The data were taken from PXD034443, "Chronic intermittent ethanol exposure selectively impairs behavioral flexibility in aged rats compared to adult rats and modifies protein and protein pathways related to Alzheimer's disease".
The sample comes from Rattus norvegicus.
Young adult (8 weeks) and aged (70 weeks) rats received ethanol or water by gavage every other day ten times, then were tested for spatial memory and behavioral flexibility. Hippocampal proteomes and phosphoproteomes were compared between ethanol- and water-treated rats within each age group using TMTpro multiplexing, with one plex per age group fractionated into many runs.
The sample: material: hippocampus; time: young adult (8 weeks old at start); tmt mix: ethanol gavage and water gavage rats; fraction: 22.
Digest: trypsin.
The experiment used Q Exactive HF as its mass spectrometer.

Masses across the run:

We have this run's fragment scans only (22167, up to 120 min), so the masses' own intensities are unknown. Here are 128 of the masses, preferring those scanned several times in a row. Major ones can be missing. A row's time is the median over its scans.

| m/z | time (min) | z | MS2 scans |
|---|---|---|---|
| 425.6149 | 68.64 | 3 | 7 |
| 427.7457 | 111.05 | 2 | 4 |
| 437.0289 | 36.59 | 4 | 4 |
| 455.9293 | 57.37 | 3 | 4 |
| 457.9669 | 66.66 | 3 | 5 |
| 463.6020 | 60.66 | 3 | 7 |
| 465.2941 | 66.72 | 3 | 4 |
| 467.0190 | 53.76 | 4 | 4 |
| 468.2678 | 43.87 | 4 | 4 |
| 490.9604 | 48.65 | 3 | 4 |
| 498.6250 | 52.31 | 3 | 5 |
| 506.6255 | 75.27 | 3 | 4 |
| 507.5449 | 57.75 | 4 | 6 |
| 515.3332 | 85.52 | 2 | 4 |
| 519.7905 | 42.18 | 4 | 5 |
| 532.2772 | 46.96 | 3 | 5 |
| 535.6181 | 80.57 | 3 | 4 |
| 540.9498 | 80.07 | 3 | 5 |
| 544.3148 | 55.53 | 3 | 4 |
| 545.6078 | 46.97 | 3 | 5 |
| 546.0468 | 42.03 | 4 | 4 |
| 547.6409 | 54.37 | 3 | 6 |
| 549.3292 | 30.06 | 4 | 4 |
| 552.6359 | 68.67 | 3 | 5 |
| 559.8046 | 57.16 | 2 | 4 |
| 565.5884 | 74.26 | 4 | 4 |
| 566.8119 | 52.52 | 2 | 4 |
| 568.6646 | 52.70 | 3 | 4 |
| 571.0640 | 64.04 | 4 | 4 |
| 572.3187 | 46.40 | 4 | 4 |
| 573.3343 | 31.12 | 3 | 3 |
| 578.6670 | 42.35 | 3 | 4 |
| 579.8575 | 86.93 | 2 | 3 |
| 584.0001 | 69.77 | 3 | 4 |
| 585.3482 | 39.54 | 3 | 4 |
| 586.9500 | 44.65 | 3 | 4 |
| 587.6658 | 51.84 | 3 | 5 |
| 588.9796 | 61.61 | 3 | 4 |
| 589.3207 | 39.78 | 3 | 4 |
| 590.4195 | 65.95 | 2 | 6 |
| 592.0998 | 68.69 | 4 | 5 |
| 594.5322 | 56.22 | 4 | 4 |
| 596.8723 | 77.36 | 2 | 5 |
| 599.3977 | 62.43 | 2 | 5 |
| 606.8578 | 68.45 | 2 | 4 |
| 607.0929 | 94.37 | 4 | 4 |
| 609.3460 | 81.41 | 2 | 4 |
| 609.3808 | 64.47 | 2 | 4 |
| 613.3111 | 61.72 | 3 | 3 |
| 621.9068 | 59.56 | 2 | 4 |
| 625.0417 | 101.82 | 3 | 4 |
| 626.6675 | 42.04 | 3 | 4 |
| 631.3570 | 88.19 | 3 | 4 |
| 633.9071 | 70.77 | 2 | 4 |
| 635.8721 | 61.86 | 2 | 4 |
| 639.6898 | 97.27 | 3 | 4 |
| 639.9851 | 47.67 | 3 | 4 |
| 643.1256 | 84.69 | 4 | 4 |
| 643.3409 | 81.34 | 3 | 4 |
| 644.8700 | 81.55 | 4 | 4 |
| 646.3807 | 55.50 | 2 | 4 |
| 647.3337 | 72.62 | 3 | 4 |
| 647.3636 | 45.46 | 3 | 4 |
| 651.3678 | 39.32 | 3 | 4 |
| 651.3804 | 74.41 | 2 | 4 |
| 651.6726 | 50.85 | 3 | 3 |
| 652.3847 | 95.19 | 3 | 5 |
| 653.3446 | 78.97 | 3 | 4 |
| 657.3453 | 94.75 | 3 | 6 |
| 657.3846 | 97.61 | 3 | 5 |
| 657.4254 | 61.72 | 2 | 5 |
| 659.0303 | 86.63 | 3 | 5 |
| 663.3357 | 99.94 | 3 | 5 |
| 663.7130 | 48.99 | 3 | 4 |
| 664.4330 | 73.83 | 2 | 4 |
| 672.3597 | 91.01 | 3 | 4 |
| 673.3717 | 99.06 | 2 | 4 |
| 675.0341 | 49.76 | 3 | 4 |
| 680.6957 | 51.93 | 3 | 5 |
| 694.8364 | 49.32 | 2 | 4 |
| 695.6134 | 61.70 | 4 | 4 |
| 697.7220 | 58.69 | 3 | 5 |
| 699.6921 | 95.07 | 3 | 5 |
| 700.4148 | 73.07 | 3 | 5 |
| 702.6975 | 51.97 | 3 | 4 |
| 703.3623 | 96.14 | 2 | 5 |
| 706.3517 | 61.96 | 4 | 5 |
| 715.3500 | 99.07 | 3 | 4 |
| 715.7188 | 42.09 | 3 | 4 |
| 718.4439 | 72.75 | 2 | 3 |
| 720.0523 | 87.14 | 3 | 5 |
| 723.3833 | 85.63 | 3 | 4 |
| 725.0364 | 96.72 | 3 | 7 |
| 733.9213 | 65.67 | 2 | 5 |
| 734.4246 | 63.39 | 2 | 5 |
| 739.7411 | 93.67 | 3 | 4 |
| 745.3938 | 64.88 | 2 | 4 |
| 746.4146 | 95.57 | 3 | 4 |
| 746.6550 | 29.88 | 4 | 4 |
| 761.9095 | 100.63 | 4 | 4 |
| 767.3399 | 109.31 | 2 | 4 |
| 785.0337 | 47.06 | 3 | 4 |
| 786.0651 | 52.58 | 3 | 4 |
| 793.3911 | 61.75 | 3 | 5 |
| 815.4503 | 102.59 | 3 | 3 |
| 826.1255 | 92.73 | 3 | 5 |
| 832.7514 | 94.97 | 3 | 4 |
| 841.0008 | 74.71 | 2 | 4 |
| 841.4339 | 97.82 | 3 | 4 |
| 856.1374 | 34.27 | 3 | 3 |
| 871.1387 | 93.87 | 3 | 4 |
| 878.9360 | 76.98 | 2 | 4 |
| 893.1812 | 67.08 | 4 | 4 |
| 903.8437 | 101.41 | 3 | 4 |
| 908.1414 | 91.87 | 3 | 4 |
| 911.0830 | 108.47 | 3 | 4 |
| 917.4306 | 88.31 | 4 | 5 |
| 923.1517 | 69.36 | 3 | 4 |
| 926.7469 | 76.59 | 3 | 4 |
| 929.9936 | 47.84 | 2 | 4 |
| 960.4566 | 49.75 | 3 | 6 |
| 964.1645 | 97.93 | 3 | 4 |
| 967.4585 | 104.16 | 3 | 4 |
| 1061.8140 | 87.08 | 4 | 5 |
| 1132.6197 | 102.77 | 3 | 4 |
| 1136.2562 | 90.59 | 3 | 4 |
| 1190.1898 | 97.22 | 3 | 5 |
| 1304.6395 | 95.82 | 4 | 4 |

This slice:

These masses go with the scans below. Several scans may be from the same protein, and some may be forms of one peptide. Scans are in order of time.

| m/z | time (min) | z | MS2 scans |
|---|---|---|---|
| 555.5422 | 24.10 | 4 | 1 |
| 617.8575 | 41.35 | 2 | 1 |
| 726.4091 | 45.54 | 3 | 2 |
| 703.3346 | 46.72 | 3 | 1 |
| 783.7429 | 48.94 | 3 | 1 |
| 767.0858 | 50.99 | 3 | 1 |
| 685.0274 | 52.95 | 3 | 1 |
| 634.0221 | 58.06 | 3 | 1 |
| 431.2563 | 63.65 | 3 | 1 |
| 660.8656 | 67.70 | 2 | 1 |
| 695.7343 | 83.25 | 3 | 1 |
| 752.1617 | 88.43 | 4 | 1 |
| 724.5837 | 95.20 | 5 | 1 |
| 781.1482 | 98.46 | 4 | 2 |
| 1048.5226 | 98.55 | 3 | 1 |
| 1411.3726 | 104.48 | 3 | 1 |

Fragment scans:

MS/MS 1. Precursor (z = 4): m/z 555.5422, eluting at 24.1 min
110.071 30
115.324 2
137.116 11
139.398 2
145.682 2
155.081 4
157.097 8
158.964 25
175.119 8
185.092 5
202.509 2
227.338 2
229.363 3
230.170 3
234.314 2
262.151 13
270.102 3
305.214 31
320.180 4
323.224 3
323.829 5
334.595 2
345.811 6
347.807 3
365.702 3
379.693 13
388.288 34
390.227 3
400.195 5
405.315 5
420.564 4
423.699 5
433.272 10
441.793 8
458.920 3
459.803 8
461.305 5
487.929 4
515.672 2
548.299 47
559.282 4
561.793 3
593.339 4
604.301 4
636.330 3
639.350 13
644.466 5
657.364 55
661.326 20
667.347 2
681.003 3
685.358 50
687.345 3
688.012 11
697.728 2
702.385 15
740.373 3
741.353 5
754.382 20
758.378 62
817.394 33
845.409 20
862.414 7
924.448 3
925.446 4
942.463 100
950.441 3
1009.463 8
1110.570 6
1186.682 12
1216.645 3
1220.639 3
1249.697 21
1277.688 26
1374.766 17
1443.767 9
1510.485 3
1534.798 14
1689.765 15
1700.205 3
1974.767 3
What each peak is:
y1 +R 175.119
y2 +S 262.151
y5 +VNE 604.301
y6 +G 661.326
y7 +P 758.378
y7 2+ 379.693
y8 +S 845.409
y9 +P 942.463
y11 +C(+57.02)K(+304.21) 1534.798
b1 +(+304.21)-Q 433.272
b2 +D 548.299
b3 +H 685.358
b5 +C(+57.02)K(+304.21) 1277.688
b5 2+ 639.350
b6 3+ +P 458.920
b7 3+ +S 487.929
y7-H2O 740.373
y7-NH3 741.353
y9-H2O 924.448
b3-H2O 667.347
b7-H2O 1443.767
a3 657.364
a5 1249.697
internal PG 155.081
internal GV 157.097
internal PS 185.092
internal C(+57.02)K(+304.21) 593.339
H immonium 110.071
whole tag 305.214
Proposed peptides:
1) (+304.21)-QDHC(+57.02)K(+304.21)PSPGVNESR, probability 99%
From: N-terminal EF-hand calcium-binding protein 2 (Necab2, F1LQY6)

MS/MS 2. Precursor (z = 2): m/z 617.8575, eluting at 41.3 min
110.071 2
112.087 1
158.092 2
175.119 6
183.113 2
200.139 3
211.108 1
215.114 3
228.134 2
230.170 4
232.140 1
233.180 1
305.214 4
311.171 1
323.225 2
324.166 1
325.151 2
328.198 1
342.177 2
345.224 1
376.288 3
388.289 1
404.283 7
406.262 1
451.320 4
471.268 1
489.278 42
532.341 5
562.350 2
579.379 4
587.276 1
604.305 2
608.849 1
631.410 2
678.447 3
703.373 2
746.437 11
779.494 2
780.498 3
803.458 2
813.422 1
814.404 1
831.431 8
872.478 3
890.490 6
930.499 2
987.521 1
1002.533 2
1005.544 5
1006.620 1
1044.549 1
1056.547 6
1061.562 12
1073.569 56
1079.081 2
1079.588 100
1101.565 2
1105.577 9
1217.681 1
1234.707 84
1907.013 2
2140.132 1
What each peak is:
y1 +R 175.119
y2 +G 232.140
y3 +I 345.224
y5 +GS 489.278
y6 +D 604.305
y7 +V 703.373
y8 +Q 831.431
b1 +(+304.21)-V 404.283
b2 +Q 532.341
b3 +V 631.410
b4 +D 746.437
b5 +G 803.458
b6 +S 890.490
y1-NH3 158.092
y2-NH3 215.114
y3-NH3 328.198
y5-H2O 471.268
y6-NH3 587.276
y8-H2O 813.422
y8-NH3 814.404
b6-H2O 872.478
a1 376.288
precursor-H2O 2+ 608.849
precursor 1234.707
R-NH3 immonium 112.087
whole tag 305.214
Proposed peptides:
1) (+304.21)-VQVDGSIGR, probability 99%
From: Adenylate cyclase type 9 (Adcy9, M0R5U4)

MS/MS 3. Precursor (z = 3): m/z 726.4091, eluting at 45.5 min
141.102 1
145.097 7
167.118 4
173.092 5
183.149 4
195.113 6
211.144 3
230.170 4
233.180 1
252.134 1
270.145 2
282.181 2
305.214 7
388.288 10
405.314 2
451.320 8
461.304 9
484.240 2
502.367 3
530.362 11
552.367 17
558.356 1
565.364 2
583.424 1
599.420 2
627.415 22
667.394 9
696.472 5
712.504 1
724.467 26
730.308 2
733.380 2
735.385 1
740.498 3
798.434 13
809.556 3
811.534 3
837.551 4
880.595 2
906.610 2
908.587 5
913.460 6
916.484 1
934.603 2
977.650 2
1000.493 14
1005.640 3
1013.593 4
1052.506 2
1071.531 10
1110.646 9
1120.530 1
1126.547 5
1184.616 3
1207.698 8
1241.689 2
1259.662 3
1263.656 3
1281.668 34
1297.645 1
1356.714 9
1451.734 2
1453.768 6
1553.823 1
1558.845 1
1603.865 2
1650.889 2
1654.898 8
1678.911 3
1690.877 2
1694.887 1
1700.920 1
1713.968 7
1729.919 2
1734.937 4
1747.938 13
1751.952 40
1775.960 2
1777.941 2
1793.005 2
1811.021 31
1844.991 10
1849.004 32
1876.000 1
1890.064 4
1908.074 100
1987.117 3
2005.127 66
What each peak is:
y1 +K(+304.21) 451.320
y2 +T 552.367
y3 +D 667.394
y4 +M 798.434
y5 +D 913.460
y6 +S 1000.493
y7 +A 1071.531
y8 +L 1184.616
y9 +P 1281.668
y10 +K(+304.21) 1713.968
y11 +P 1811.021
y12 +P 1908.074
y13 +P 2005.127
b2 +TA 173.092
b3 +P 270.145
y9-H2O 1263.656
y11-H2O 1793.005
y12-H2O 1890.064
y13-H2O 1987.117
b3-H2O 252.134
a2 145.097
internal PP-CO 167.118
internal PL-CO 183.149
internal PP 195.113
internal PL 211.144
internal PLA 282.181
internal PLASD 484.240
internal PK(+304.21)-CO 502.367
internal PK(+304.21) 530.362
internal PPK(+304.21) 627.415
internal PPPK(+304.21) 724.467
internal PK(+304.21)PL 740.498
internal PK(+304.21)PLA 811.534
internal PPK(+304.21)PL 837.551
internal PPK(+304.21)PLA 908.587
internal PPPK(+304.21)PL 934.603
whole tag 305.214
Proposed peptides:
1) TAPPPK(+304.21)PLASDMDTK(+304.21), probability 99%
From: RIMS binding protein 2 (Rimbp2, D4A2L1)

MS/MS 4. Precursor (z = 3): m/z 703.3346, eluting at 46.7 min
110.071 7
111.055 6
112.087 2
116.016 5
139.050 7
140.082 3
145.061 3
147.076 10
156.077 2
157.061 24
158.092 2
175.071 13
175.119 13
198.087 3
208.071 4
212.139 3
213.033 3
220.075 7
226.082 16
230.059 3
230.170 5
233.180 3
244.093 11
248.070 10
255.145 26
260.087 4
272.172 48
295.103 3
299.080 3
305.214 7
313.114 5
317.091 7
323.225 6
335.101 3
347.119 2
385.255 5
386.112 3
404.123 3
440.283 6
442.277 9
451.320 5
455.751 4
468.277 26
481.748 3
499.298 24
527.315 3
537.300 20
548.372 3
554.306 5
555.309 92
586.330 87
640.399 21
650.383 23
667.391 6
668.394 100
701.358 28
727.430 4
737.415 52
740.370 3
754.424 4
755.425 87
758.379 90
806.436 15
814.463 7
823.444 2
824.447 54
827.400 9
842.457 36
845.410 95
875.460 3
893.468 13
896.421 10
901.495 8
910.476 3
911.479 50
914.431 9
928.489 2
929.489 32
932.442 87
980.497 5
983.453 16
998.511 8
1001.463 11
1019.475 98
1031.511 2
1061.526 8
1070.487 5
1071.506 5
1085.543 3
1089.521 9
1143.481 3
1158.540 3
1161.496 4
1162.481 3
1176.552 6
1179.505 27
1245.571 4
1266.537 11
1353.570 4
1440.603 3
What each peak is:
y1 +R 175.119
y2 +P 272.172
y3 +L 385.255
y4 +G 442.277
y5 +G 499.298
y6 +S 586.330
y7 +D 701.358
y8 +G 758.379
y9 +S 845.410
y10 +S 932.442
y11 +S 1019.475
y12 +C(+57.02) 1179.505
y13 +S 1266.537
y14 +S 1353.570
y15 +S 1440.603
b1 +(+304.21)-Y 468.277
b2 +S 555.309
b3 +I 668.394
b4 +S 755.425
b5 +S 842.457
b6 +S 929.489
b7 +C(+57.02) 1089.521
b8 +S 1176.552
y1-NH3 158.092
y2-NH3 255.145
y8-H2O 740.370
y9-H2O 827.400
y10-H2O 914.431
y11-H2O 1001.463
y12-H2O 1161.496
y12-NH3 1162.481
b2-H2O 537.300
b3-H2O 650.383
b4-H2O 737.415
b5-H2O 824.447
b6-H2O 911.479
b7-H2O 1071.506
b8-H2O 1158.540
b9-H2O 1245.571
a1 440.283
a2 527.315
a3 640.399
a4 727.430
a5 814.463
a6 901.495
a7 1061.526
internal SG 145.061
internal SS-CO 147.076
internal SS-H2O 157.061
internal SS 175.071
internal SC(+57.02)-CO 220.075
internal SC(+57.02)-H2O 230.059
internal SC(+57.02) 248.070
internal SGD 260.087
internal SSC(+57.02)-H2O 317.091
internal SSC(+57.02) 335.101
internal SSGD 347.119
R-NH3 immonium 112.087
whole tag 305.214
Proposed peptides:
1) (+304.21)-YSISSSC(+57.02)SSSGDSGGLPR, probability 99%
From: Adenylate cyclase type 9 (Adcy9, M0R5U4)

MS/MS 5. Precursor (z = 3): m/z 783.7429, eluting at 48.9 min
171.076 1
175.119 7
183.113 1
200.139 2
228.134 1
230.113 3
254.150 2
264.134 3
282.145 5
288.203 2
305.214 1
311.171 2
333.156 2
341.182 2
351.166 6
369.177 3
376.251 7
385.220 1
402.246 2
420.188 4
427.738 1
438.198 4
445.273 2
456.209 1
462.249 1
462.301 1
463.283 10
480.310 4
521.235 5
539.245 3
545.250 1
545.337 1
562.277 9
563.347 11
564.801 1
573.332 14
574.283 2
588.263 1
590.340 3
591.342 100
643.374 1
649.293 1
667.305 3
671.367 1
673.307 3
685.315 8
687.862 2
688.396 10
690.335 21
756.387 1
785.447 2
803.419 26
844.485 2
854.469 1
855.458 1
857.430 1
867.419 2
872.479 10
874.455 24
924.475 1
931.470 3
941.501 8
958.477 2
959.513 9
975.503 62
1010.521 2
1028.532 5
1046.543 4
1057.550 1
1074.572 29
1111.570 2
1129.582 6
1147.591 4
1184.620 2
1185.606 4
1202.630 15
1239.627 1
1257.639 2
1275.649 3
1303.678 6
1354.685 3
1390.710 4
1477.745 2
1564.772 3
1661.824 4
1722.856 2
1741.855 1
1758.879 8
What each peak is:
y1 +R 175.119
y2 +I 288.203
y3 +N 402.246
y4 +C(+57.02) 562.277
y5 +Q 690.335
y6 +I 803.419
y7 +A 874.455
y8 +T 975.503
y9 +V 1074.572
y10 +Q 1202.630
y11 +T 1303.678
y12 +S 1390.710
y13 +S 1477.745
y14 +S 1564.772
y15 +P 1661.824
y16 +P 1758.879
b1 +(+304.21)-A 376.251
b2 +S 463.283
b3 +Q 591.342
b4 +P 688.396
b5 +P 785.447
b6 +S 872.479
b7 +S 959.513
b8 +S 1046.543
b9 +T 1147.591
b10 +Q 1275.649
y3-NH3 385.220
y4-NH3 545.250
y5-NH3 673.307
y7-NH3 857.430
y8-NH3 958.477
y9-NH3 1057.550
y10-H2O 1184.620
y10-NH3 1185.606
y16-NH3 1741.855
b2-H2O 445.273
b3-H2O 573.332
b4-NH3 671.367
b6-H2O 854.469
b6-NH3 855.458
b7-H2O 941.501
b8-H2O 1028.532
b9-H2O 1129.582
b10-H2O 1257.639
a3 563.347
a6 844.485
internal QV-CO 200.139
internal QV 228.134
internal TQ 230.113
internal PPS-H2O 264.134
internal PPS 282.145
internal PPSS 369.177
internal PPSSS 456.209
internal PSSSTQ 588.263
whole tag 305.214
Proposed peptides:
1) (+304.21)-ASQPPSSSTQVTAIQC(+57.02)NIR, probability 99%
From: Peroxisomal trans-2-enoyl-CoA reductase (Pecr, Q9WVK3)

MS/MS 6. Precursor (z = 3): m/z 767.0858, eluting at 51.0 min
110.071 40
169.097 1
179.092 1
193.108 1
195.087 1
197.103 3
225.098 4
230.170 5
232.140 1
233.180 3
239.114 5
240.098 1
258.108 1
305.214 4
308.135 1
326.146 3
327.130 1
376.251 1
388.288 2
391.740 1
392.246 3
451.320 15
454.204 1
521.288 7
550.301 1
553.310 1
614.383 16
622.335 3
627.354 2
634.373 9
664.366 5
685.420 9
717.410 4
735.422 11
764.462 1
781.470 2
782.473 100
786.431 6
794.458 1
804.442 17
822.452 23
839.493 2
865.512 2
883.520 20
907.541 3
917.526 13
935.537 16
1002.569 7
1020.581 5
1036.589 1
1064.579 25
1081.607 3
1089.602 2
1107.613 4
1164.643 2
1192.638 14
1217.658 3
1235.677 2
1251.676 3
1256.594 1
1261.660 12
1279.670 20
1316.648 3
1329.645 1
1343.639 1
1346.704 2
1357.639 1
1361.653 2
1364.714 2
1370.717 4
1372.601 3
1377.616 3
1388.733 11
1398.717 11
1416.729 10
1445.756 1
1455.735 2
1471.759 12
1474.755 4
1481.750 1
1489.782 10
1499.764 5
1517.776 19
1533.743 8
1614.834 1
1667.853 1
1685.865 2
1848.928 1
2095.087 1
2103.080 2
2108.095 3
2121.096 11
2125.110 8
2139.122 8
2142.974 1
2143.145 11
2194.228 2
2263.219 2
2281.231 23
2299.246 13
What each peak is:
y1 +K(+304.21) 451.320
y2 +Y 614.383
y3 +A 685.420
y4 +P 782.473
y4 2+ 391.740
y5 +T 883.520
y6 +H 1020.581
y7 +S 1107.613
y8 +Q 1235.677
y9 +E 1364.714
b1 +(+304.21)-S 392.246
b2 +E 521.288
b3 +L 634.373
b4 +T 735.422
b5 +S 822.452
b6 +I 935.537
b7 +E 1064.579
b8 +Q 1192.638
b9 +S 1279.670
b10 +H 1416.729
b11 +T 1517.776
b12 +P 1614.834
b13 +A 1685.865
b14 +Y 1848.928
y4-H2O 764.462
y5-H2O 865.512
y6-H2O 1002.569
y7-H2O 1089.602
y8-H2O 1217.658
y9-H2O 1346.704
b4-H2O 717.410
b5-H2O 804.442
b6-H2O 917.526
b9-H2O 1261.660
b10-H2O 1398.717
b11-H2O 1499.764
b13-H2O 1667.853
a5 794.458
a6 907.541
a7 1036.589
a8 1164.643
a9 1251.676
a10 1388.733
a11 1489.782
precursor 2299.246
internal PA 169.097
internal SH-CO 197.103
internal SH 225.098
internal HT 239.114
internal EQ-H2O 240.098
internal EQ 258.108
internal SHT-H2O 308.135
internal SHT 326.146
internal QSHT 454.204
H immonium 110.071
whole tag 305.214
Proposed peptides:
1) (+304.21)-SELTSIEQSHTPAYK(+304.21), probability 99%
From: BTB/POZ domain-containing protein 8 (Btbd8, D4A0X3)

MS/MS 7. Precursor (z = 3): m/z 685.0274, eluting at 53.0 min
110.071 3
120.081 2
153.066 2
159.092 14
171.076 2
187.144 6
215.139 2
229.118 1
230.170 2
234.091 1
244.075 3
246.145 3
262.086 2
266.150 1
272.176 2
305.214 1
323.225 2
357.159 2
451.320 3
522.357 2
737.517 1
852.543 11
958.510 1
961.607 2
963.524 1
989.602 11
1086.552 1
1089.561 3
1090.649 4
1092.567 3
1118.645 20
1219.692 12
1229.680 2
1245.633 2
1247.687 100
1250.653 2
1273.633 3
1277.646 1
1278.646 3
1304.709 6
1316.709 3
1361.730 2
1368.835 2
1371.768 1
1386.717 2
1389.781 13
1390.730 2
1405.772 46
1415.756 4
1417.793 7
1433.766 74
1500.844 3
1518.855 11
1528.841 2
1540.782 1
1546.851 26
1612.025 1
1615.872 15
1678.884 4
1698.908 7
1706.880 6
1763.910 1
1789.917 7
What each peak is:
y2 +IN 246.145
b1 +(+304.21)-K(+304.21) 737.517
b2 +D 852.543
b3 +H 989.602
b4 +E 1118.645
b5 +E 1247.687
b6 +W 1433.766
b7 +I 1546.851
b8 +C(+57.02) 1706.880
y2-NH3 229.118
b5-H2O 1229.680
b6-H2O 1415.756
b7-H2O 1528.841
b9-H2O 1789.917
a3 961.607
a4 1090.649
a5 1219.692
a6 1405.772
a7 1518.855
a8 1678.884
internal TI-CO 187.144
internal TI 215.139
internal C(+57.02)T-CO 234.091
internal C(+57.02)T-H2O 244.075
internal C(+57.02)T 262.086
H immonium 110.071
W immonium 159.092
whole tag 305.214
Proposed peptides:
1) (+304.21)-K(+304.21)DHEEWIC(+57.02)TIN, probability 99%
From: Adaptor protein, phosphotyrosine interacting with PH domain and leucine zipper 1 (Appl1, A0ABK0M7T7)

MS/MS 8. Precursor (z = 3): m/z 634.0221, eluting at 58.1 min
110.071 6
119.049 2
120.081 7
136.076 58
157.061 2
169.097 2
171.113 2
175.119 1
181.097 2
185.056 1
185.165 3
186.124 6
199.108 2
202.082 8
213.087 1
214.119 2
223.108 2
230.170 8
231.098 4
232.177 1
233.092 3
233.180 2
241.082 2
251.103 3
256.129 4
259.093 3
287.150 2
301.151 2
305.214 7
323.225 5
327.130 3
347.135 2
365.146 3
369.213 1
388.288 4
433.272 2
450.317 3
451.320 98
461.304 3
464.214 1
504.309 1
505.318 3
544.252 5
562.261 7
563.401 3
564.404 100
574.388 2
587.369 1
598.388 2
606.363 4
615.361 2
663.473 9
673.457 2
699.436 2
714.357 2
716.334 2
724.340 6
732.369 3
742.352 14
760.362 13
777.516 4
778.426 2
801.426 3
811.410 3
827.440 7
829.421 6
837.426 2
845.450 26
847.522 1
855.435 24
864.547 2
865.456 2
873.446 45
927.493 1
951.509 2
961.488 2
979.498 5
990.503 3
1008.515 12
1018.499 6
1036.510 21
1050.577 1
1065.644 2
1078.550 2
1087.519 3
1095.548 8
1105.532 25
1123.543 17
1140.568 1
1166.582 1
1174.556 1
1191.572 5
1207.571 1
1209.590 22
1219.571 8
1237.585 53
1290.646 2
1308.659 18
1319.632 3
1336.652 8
What each peak is:
y1 +K(+304.21) 451.320
y2 +I 564.404
y3 +V 663.473
y4 +N 777.516
y5 +S 864.547
b2 +EE 259.093
b4 +FR 562.261
b6 +PT 760.362
b7 +I 873.446
b8 +Y 1036.510
b9 +S 1123.543
b10 +N 1237.585
b11 +V 1336.652
y5-NH3 847.522
b2-H2O 241.082
b4-H2O 544.252
b6-H2O 742.352
b7-H2O 855.435
b8-H2O 1018.499
b9-H2O 1105.532
b10-H2O 1219.571
b11-NH3 1319.632
a2 231.098
a6 732.369
a7 845.450
a8 1008.515
a9 1095.548
a10 1209.590
a11 1308.659
internal PT-CO 171.113
internal PT-H2O 181.097
internal NV-CO 186.124
internal PT 199.108
internal SN 202.082
internal NV 214.119
internal YS-CO 223.108
internal YS-H2O 233.092
internal YS 251.103
internal SNV 301.151
internal YSN-H2O 347.135
internal YSN 365.146
internal YSNV 464.214
F immonium 120.081
Y immonium 136.076
whole tag 305.214
Proposed peptides:
1) EEFRPTIYSNVIK(+304.21), probability 99%
From: Guanine nucleotide-binding protein subunit alpha-13 (Gna13, Q6Q7Y5)

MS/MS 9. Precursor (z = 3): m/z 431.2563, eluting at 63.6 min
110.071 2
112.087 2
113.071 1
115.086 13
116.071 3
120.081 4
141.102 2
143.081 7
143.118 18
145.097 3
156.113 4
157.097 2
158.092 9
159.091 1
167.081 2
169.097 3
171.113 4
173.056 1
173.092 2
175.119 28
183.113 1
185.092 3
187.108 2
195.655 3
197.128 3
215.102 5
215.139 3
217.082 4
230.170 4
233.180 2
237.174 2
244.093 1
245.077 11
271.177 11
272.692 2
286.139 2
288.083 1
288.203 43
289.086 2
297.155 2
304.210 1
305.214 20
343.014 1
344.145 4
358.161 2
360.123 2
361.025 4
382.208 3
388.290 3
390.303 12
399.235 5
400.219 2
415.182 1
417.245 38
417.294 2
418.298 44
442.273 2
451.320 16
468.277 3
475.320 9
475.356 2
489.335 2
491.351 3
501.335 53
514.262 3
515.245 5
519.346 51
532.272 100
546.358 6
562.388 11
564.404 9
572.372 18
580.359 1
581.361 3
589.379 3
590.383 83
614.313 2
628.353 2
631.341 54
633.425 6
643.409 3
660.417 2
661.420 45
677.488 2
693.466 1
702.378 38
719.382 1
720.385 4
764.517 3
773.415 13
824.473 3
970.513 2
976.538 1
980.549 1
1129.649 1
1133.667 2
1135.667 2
What each peak is:
y1 +R 175.119
y2 +L 288.203
y3 +E 417.245
y4 +D 532.272
y5 +V 631.341
y6 +A 702.378
y7 +A 773.415
b1 +(+304.21)-L 418.298
b2 +T 519.346
b3 +A 590.383
b4 +A 661.420
y1-NH3 158.092
y2-NH3 271.177
y3-H2O 399.235
y3-NH3 400.219
y4-H2O 514.262
y4-NH3 515.245
y5-NH3 614.313
b2-H2O 501.335
b3-H2O 572.372
b4-H2O 643.409
a1 390.303
a2 491.351
a3 562.388
a4 633.425
internal AA-CO 115.086
internal AA 143.081
internal AV-CO 143.118
internal TA-CO 145.097
internal AV 171.113
internal TA 173.092
internal VD-CO 187.108
internal VD 215.102
internal DE-CO 217.082
internal DE 245.077
internal AVD 286.139
internal VDE 344.145
internal DEL 358.161
internal AVDE 415.182
R-NH3 immonium 112.087
whole tag 305.214
Proposed peptides:
1) (+304.21)-LTAAVDELR, probability 99%
From: Peroxisomal trans-2-enoyl-CoA reductase (Pecr, Q9WVK3)

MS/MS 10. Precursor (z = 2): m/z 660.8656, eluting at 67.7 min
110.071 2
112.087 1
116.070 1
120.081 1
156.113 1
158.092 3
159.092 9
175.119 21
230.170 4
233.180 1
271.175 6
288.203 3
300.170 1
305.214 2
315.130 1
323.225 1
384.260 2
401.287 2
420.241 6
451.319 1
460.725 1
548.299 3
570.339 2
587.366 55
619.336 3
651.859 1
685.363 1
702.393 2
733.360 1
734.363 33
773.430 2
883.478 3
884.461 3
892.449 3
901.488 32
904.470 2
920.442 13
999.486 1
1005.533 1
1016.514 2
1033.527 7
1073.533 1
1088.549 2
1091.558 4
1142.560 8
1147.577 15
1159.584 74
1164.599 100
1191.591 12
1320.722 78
What each peak is:
y1 +R 175.119
y2 +L 288.203
y3 +L 401.287
y4 +W 587.366
y5 +D 702.393
y6 +A 773.430
y7 +Q 901.488
b1 +(+304.21)-D 420.241
b2 +Q 548.299
b3 +A 619.336
b4 +D 734.363
b5 +W 920.442
b6 +L 1033.527
y1-NH3 158.092
y2-NH3 271.175
y3-NH3 384.260
y4-NH3 570.339
y5-NH3 685.363
y7-H2O 883.478
y7-NH3 884.461
a5 892.449
a6 1005.533
precursor-H2O 2+ 651.859
precursor 1320.722
internal QAD 315.130
R-NH3 immonium 112.087
W immonium 159.092
whole tag 305.214
Proposed peptides:
1) (+304.21)-DQADWLLR, probability 99%
From: Adenylate cyclase type 9 (Adcy9, M0R5U4)

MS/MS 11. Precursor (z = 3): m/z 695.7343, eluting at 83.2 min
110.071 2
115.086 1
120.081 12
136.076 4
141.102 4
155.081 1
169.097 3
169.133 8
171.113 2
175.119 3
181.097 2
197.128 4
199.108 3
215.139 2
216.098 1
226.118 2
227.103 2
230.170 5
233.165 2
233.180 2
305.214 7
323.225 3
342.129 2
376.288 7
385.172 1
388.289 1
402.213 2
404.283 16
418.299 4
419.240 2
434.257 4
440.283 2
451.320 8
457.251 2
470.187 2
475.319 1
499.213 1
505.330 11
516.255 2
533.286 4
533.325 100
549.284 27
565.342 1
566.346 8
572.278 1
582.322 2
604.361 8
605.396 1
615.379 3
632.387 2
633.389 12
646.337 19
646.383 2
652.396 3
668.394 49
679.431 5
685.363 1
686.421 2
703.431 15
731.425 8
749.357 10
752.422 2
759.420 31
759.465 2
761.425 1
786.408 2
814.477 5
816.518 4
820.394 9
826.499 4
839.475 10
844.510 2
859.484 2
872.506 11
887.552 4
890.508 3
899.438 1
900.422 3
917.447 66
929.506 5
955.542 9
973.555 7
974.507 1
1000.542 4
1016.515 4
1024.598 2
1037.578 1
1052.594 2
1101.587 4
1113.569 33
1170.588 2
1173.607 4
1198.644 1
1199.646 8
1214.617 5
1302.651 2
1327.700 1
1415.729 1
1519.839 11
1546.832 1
What each peak is:
y1 +R 175.119
y5 615.379
y6 +A 686.421
y8 +GA 814.477
y9 +D 929.506
y10 +A 1000.542
y11 +T 1101.587
y12 +P 1198.644
b1 +(+304.21)-V 404.283
b2 +A 475.319
b3 +E 604.361
b4 +V 703.431
b5 +I 816.518
b6 +A 887.552
a1 376.288
whole tag 305.214
Proposed peptides:
1) (+304.21)-VAEVIAPTADGAAVELVR, probability 90%
From: RIMS binding protein 2 (Rimbp2, D4A2L1)

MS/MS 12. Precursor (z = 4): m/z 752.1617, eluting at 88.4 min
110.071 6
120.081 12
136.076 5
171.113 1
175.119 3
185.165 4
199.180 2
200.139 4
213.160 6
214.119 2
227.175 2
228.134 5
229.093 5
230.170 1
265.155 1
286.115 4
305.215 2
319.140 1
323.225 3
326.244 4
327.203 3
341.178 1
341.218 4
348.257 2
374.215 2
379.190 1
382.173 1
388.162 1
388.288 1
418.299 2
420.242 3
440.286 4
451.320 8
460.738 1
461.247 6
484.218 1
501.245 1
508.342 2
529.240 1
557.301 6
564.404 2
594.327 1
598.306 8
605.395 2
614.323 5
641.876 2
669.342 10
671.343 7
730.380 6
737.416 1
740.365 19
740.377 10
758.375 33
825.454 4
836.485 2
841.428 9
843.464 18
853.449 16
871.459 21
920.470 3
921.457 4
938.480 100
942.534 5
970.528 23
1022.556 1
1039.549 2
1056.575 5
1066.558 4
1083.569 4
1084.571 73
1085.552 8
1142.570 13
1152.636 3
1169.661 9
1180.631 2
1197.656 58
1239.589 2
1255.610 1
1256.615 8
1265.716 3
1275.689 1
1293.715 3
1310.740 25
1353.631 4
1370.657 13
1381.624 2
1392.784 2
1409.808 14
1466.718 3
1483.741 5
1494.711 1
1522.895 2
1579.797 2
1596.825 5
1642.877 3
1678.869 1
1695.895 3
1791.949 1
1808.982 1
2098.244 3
What each peak is:
y1 +R 175.119
y4 +GAA 374.215
y5 +S 461.247
y6 +H 598.306
y7 +A 669.342
y8 +A 740.377
y9 +T 841.428
y10 +P 938.480
y11 +F 1085.552
y12 +G 1142.570
y13 +N 1256.615
y14 +N 1370.657
y15 +L 1483.741
y16 +L 1596.825
y17 +V 1695.895
y18 +I 1808.982
b1 +(+304.21)-D 420.242
b2 +H 557.301
b3 +G 614.323
b4 +G 671.343
b5 +S 758.375
b6 +I 871.459
b7 +V 970.528
b8 +N 1084.571
b9 +I 1197.656
b10 +I 1310.740
b11 +V 1409.808
b12 +L 1522.895
y10-H2O 920.470
y10-NH3 921.457
y10-H2O 2+ 460.738
y13-NH3 1239.589
y14-NH3 1353.631
y15-NH3 1466.718
y16-NH3 1579.797
y17-NH3 1678.869
y18-NH3 1791.949
b5-H2O 740.365
b6-H2O 853.449
b8-H2O 1066.558
b9-NH3 1180.631
b11-NH3 1392.784
a5 730.380
a6 843.464
a7 942.534
a8 1056.575
a9 1169.661
internal IV-CO 185.165
internal II-CO 199.180
internal NI-CO 200.139
internal IV 213.160
internal VN 214.119
internal II 227.175
internal NI 228.134
internal NN 229.093
internal NNG 286.115
internal NGF 319.140
internal IIV 326.244
internal IVN 327.203
internal NII 341.218
internal IVNI 440.286
H immonium 110.071
F immonium 120.081
whole tag 305.215
Proposed peptides:
1) (+304.21)-DHGGSIVNIIVLLNNGFPTAAHSGAAR, probability 99%
From: Peroxisomal trans-2-enoyl-CoA reductase (Pecr, Q9WVK3)

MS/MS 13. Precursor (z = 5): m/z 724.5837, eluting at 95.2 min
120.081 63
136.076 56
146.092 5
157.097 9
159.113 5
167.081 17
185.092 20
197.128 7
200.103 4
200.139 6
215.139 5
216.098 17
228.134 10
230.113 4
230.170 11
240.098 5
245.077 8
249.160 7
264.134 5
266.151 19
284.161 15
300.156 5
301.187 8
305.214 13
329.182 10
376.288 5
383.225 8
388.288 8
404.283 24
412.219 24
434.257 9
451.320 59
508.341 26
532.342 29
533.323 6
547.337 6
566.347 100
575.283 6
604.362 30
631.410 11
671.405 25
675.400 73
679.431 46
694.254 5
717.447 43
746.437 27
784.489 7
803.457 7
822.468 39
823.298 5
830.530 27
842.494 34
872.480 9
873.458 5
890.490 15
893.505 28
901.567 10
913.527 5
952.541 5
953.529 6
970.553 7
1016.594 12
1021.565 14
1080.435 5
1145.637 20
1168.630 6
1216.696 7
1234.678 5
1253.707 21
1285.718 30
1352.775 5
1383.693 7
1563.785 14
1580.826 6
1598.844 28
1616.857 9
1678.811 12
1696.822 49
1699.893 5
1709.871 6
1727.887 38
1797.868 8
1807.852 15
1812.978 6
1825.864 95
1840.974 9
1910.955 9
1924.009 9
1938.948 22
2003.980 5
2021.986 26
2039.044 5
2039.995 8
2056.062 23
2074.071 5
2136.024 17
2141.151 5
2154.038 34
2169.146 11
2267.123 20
Against scan 2, this peptide measures about 2384.18 Da heavier. The peaks in common include that scan's b1, b2, b3, b4, b5 and b6.
What each peak is:
y1 +K(+304.21) 451.320
y2 +D 566.347
y3 +L 679.431
y4 +Y 842.494
y5 +Q 970.553
y8 +PSV 1253.707
y9 +V 1352.775
b1 +(+304.21)-V 404.283
b2 +Q 532.342
b3 +V 631.410
b4 +D 746.437
b5 +G 803.457
b6 +S 890.490
b9 +IGR 1216.696
b10 +S(+79.97) 1383.693
b13 +PTD 1696.822
b14 +E 1825.864
b15 +I 1938.948
b16 +T 2039.995
b17 +N 2154.038
b18 +L 2267.123
y5-H2O 952.541
y5-NH3 953.529
b6-H2O 872.480
b6-NH3 873.458
b10-H3PO4 1285.718
b12-H2O 1563.785
b13-H3PO4 1598.844
b13-H2O 1678.811
b14-H3PO4 1727.887
b14-H2O 1807.852
b15-H3PO4 1840.974
b16-H2O 2021.986
b17-H3PO4 2056.062
b17-H2O 2136.024
b18-H3PO4 2169.146
a1 376.288
a14 1797.868
a15 1910.955
internal PS-CO 157.097
internal PS-H2O 167.081
internal PS 185.092
internal VP 197.128
internal QV-CO 200.139
internal IT 215.139
internal TN 216.098
internal QV 228.134
internal DE 245.077
internal VPS-H2O 266.151
internal VPS 284.161
internal ITN 329.182
internal PSVQ 412.219
internal PSVQY 575.283
Y immonium 136.076
whole tag 305.214
Proposed peptides:
1) (+304.21)-VQVDGSIGRS(+79.97)PTDEITNLVPSVQYLDK(+304.21), probability 98%
From: Adenylate cyclase type 9 (Adcy9, M0R5U4)

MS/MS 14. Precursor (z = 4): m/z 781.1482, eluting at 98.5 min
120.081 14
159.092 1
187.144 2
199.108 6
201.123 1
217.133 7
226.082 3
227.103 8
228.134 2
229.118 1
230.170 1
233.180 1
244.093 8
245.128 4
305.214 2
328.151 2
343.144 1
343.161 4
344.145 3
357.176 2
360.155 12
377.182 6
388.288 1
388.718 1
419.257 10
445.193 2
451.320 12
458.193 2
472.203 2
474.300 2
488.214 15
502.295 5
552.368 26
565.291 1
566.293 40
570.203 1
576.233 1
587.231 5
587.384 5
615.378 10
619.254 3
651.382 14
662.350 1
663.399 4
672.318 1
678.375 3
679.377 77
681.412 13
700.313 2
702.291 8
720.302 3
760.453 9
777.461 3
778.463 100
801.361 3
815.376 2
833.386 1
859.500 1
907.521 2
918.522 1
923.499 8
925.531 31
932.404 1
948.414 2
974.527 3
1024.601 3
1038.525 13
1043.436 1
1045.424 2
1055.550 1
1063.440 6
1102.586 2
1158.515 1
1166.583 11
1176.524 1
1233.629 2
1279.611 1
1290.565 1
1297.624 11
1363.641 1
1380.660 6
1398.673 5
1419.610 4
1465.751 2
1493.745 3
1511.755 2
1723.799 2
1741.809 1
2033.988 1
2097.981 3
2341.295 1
What each peak is:
y1 +K(+304.21) 451.320
y2 +T 552.368
y3 +E 681.412
y4 +P 778.463
y5 +F 925.531
y6 +V 1024.601
b1 +(+304.21)-N 419.257
b2 +M(+15.99) 566.293
b3 +I 679.377
b5 +PF 923.499
b6 +D 1038.525
b7 +Q 1166.583
b8 +M 1297.624
b9 +T 1398.673
b10 +I 1511.755
b12 +DD 1741.809
b15 +LNE 2097.981
y3-H2O 663.399
y4-H2O 760.453
y5-H2O 907.521
b2-CH4SO 502.295
b3-CH4SO 615.378
b3-NH3 662.350
b5-CH4SO 859.500
b6-CH4SO 974.527
b7-CH4SO 1102.586
b8-CH4SO 1233.629
b8-H2O 1279.611
b9-H2O 1380.660
b10-H2O 1493.745
b12-H2O 1723.799
b15-CH4SO 2033.988
a3 651.382
internal PE-CO 199.108
internal ID-CO 201.123
internal PF-CO 217.133
internal PE 227.103
internal LN 228.134
internal ID 229.118
internal DQ 244.093
internal PF 245.128
internal PET 328.151
internal DLN 343.161
internal IDD 344.145
internal LNE 357.176
internal PFD 360.155
internal TIDD 445.193
internal DLNE 472.203
internal PFDQ 488.214
internal PFDQM 619.254
internal PFDQMT 720.302
F immonium 120.081
whole tag 305.214
Proposed peptides:
1) (+304.21)-NM(+15.99)IPFDQMTIDDLNEVFPETK(+304.21), probability 99%
From: ATP synthase peripheral stalk subunit d, mitochondrial (Atp5pd, P31399)

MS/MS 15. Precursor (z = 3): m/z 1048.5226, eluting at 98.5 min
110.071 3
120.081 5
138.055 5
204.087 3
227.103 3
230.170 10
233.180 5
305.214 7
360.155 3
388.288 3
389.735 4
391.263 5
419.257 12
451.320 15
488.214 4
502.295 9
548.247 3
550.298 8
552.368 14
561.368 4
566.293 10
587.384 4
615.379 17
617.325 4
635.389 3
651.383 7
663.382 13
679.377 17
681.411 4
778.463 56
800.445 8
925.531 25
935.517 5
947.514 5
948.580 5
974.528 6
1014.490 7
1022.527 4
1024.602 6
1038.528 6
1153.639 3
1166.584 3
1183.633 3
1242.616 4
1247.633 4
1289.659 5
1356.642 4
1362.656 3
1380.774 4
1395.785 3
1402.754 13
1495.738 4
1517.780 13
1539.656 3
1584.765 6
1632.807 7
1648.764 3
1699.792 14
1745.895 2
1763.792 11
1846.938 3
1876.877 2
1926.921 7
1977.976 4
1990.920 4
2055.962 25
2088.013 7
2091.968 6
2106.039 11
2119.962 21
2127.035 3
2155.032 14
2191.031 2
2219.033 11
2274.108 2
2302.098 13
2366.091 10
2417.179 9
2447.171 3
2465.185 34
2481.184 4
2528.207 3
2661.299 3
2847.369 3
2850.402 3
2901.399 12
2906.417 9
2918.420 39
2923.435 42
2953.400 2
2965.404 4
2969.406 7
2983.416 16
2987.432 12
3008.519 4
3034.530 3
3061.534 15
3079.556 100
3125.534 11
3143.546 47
Against scan 14, this peptide measures about 21.98 Da heavier. Recurring here: scan 14's b6, b7, y1, y2, y3, y4, y5 and y6. Moved by the same mass: scan 14's b12 to 1763.792, b15 to 2119.962.
What each peak is:
y1 +K(+304.21) 451.320
y2 +T 552.368
y3 +E 681.411
y4 +P 778.463
y4 2+ 389.735
y5 +F 925.531
y6 +V 1024.602
y7 +E 1153.639
y9 +LN 1380.774
y10 +D(+21.98) 1517.780
y11 +D 1632.807
y12 +I 1745.895
y13 +T 1846.938
y14 +M 1977.976
y15 +Q 2106.039
y18 +PFD 2465.185
b1 +(+304.21)-N 419.257
b2 +M(+15.99) 566.293
b3 +I 679.377
b6 +PFD 1038.528
b7 +Q 1166.584
b12 1763.792
b13 +L 1876.877
b14 +N 1990.920
b15 +E 2119.962
b16 +V 2219.033
b17 +F 2366.091
y15-H2O 2088.013
y18-H2O 2447.171
y20-CH4SO 2661.299
b2-CH4SO 502.295
b3-CH4SO 615.379
b6-CH4SO 974.528
b12-CH4SO 1699.792
b14-CH4SO 1926.921
b15-CH4SO 2055.962
b16-CH4SO 2155.032
b17-CH4SO 2302.098
b19-CH4SO 2528.207
a1 391.263
a3 651.383
a15 2091.968
a16 2191.031
precursor 3143.546
internal PFD 360.155
internal PFDQ 488.214
F immonium 120.081
whole tag 305.214
Proposed peptides:
1) (+304.21)-NM(+15.99)IPFDQMTIDDLNEVFPETK(+304.21), carrying a sodium ion in place of a proton (+21.982 Da) at an undetermined site, probability 85%
From: ATP synthase peripheral stalk subunit d, mitochondrial (Atp5pd, P31399)

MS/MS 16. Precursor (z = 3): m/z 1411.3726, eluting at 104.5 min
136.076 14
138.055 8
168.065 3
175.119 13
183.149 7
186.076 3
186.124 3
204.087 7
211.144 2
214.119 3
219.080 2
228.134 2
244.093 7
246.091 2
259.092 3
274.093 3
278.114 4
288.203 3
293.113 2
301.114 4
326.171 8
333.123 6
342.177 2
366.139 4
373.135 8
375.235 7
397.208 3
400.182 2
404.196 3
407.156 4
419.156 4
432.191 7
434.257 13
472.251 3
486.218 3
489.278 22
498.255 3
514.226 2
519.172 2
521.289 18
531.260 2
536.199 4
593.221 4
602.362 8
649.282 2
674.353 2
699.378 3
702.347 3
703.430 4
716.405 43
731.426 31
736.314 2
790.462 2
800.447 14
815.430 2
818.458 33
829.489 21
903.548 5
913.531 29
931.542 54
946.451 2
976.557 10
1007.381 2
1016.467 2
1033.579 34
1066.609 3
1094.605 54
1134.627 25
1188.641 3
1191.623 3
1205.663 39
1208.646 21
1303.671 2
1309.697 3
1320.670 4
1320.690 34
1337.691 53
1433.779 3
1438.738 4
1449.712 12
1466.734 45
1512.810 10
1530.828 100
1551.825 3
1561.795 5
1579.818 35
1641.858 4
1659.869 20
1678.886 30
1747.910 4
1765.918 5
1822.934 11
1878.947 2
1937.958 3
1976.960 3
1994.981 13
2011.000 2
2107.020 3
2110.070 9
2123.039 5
What each peak is:
y1 +R 175.119
y2 +L 288.203
y3 +S 375.235
y4 +N 489.278
y5 +I 602.362
y6 +N 716.405
y7 +I 829.489
y8 +F 976.557
y9 +G 1033.579
y10 +T 1134.627
y11 +A 1205.663
y12 +D 1320.690
y13 +I 1433.779
y14 +P 1530.828
y15 +E 1659.869
y16 +Y 1822.934
y17 +D 1937.958
y18 +G 1994.981
y19 +Q 2123.039
b1 +(+304.21)-E 434.257
b2 +S 521.289
b4 +PL 731.426
b5 +S 818.458
b6 +L 931.542
b7 +Y 1094.605
b8 +N 1208.646
b9 +E 1337.691
b10 +E 1466.734
b11 +L 1579.818
b12 +V 1678.886
b13 +S 1765.918
b15 +MN 2011.000
b16 +V 2110.070
y4-NH3 472.251
y6-NH3 699.378
y11-NH3 1188.641
y12-NH3 1303.671
y14-H2O 1512.810
y15-H2O 1641.858
y18-H2O 1976.960
b5-H2O 800.447
b6-H2O 913.531
b8-NH3 1191.623
b9-NH3 1320.670
b10-NH3 1449.712
b11-H2O 1561.795
b13-H2O 1747.910
b14-H2O 1878.947
a4 703.430
a5 790.462
a6 903.548
a7 1066.609
a9 1309.697
a10 1438.738
a11 1551.825
internal PL-CO 183.149
internal NV-CO 186.124
internal PL 211.144
internal NV 214.119
internal SM 219.080
internal VQ 228.134
internal NE 244.093
internal MN 246.091
internal EE 259.092
internal YN 278.114
internal YE 293.113
internal QGD 301.114
internal PID 326.171
internal SMN 333.123
internal NVQ 342.177
internal NEE 373.135
internal PIDA 397.208
internal VQGD 400.182
internal YNE 407.156
internal VSMN 432.191
internal NEEL 486.218
internal PIDAT 498.255
internal YNEE 536.199
Y immonium 136.076
Proposed peptides:
1) (+304.21)-ESPLSLYNEELVSMNVQGDYEPIDATGFININSLR, probability 99%
From: Argininosuccinate synthase (Ass1, P09034)

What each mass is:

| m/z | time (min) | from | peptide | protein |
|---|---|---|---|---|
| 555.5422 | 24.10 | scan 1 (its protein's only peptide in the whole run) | (+304.21)-QDHC(+57.02)K(+304.21)PSPGVNESR | Necab2 (rests on one peptide) |
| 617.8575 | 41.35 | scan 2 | (+304.21)-VQVDGSIGR | Adcy9 |
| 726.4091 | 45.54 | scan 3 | TAPPPK(+304.21)PLASDMDTK(+304.21) | Rimbp2 |
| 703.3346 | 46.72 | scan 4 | (+304.21)-YSISSSC(+57.02)SSSGDSGGLPR | Adcy9 |
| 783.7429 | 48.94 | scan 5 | (+304.21)-ASQPPSSSTQVTAIQC(+57.02)NIR | Pecr |
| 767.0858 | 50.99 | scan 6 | (+304.21)-SELTSIEQSHTPAYK(+304.21) | Btbd8 |
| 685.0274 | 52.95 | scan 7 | (+304.21)-K(+304.21)DHEEWIC(+57.02)TIN | Appl1 |
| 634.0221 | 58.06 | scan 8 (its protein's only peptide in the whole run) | EEFRPTIYSNVIK(+304.21) | Gna13 (rests on one peptide) |
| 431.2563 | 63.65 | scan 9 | (+304.21)-LTAAVDELR | Pecr |
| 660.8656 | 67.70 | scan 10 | (+304.21)-DQADWLLR | Adcy9 |
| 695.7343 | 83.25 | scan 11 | (+304.21)-VAEVIAPTADGAAVELVR | Rimbp2 |
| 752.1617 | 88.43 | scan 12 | (+304.21)-DHGGSIVNIIVLLNNGFPTAAHSGAAR | Pecr |
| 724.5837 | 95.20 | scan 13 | (+304.21)-VQVDGSIGRS(+79.97)PTDEITNLVPSVQYLDK(+304.21) | Adcy9 |
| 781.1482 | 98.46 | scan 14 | (+304.21)-NM(+15.99)IPFDQMTIDDLNEVFPETK(+304.21) | Atp5pd |
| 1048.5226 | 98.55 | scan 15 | (+304.21)-NM(+15.99)IPFDQMTIDDLNEVFPETK(+304.21) with a sodium ion in place of a proton (+21.982 Da); the site is not settled | Atp5pd |
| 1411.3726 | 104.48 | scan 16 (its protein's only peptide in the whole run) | (+304.21)-ESPLSLYNEELVSMNVQGDYEPIDATGFININSLR | Ass1 (rests on one peptide) |

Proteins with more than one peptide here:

- Scans 2, 4, 10 and 13: 4 peptides of Adenylate cyclase type 9 (Adcy9, M0R5U4). These scans cover residues 48-65, 1046-1053 and 1284-1310 of its 1373 residues.
- Scans 3 and 11: 2 peptides of RIMS binding protein 2 (Rimbp2, D4A2L1). These scans cover residues 557-574 and 616-630 of its 1354 residues.
- Scans 5, 9 and 12: 3 peptides of Peroxisomal trans-2-enoyl-CoA reductase (Pecr, Q9WVK3). These scans cover residues 55-82 and 149-175 of its 303 residues.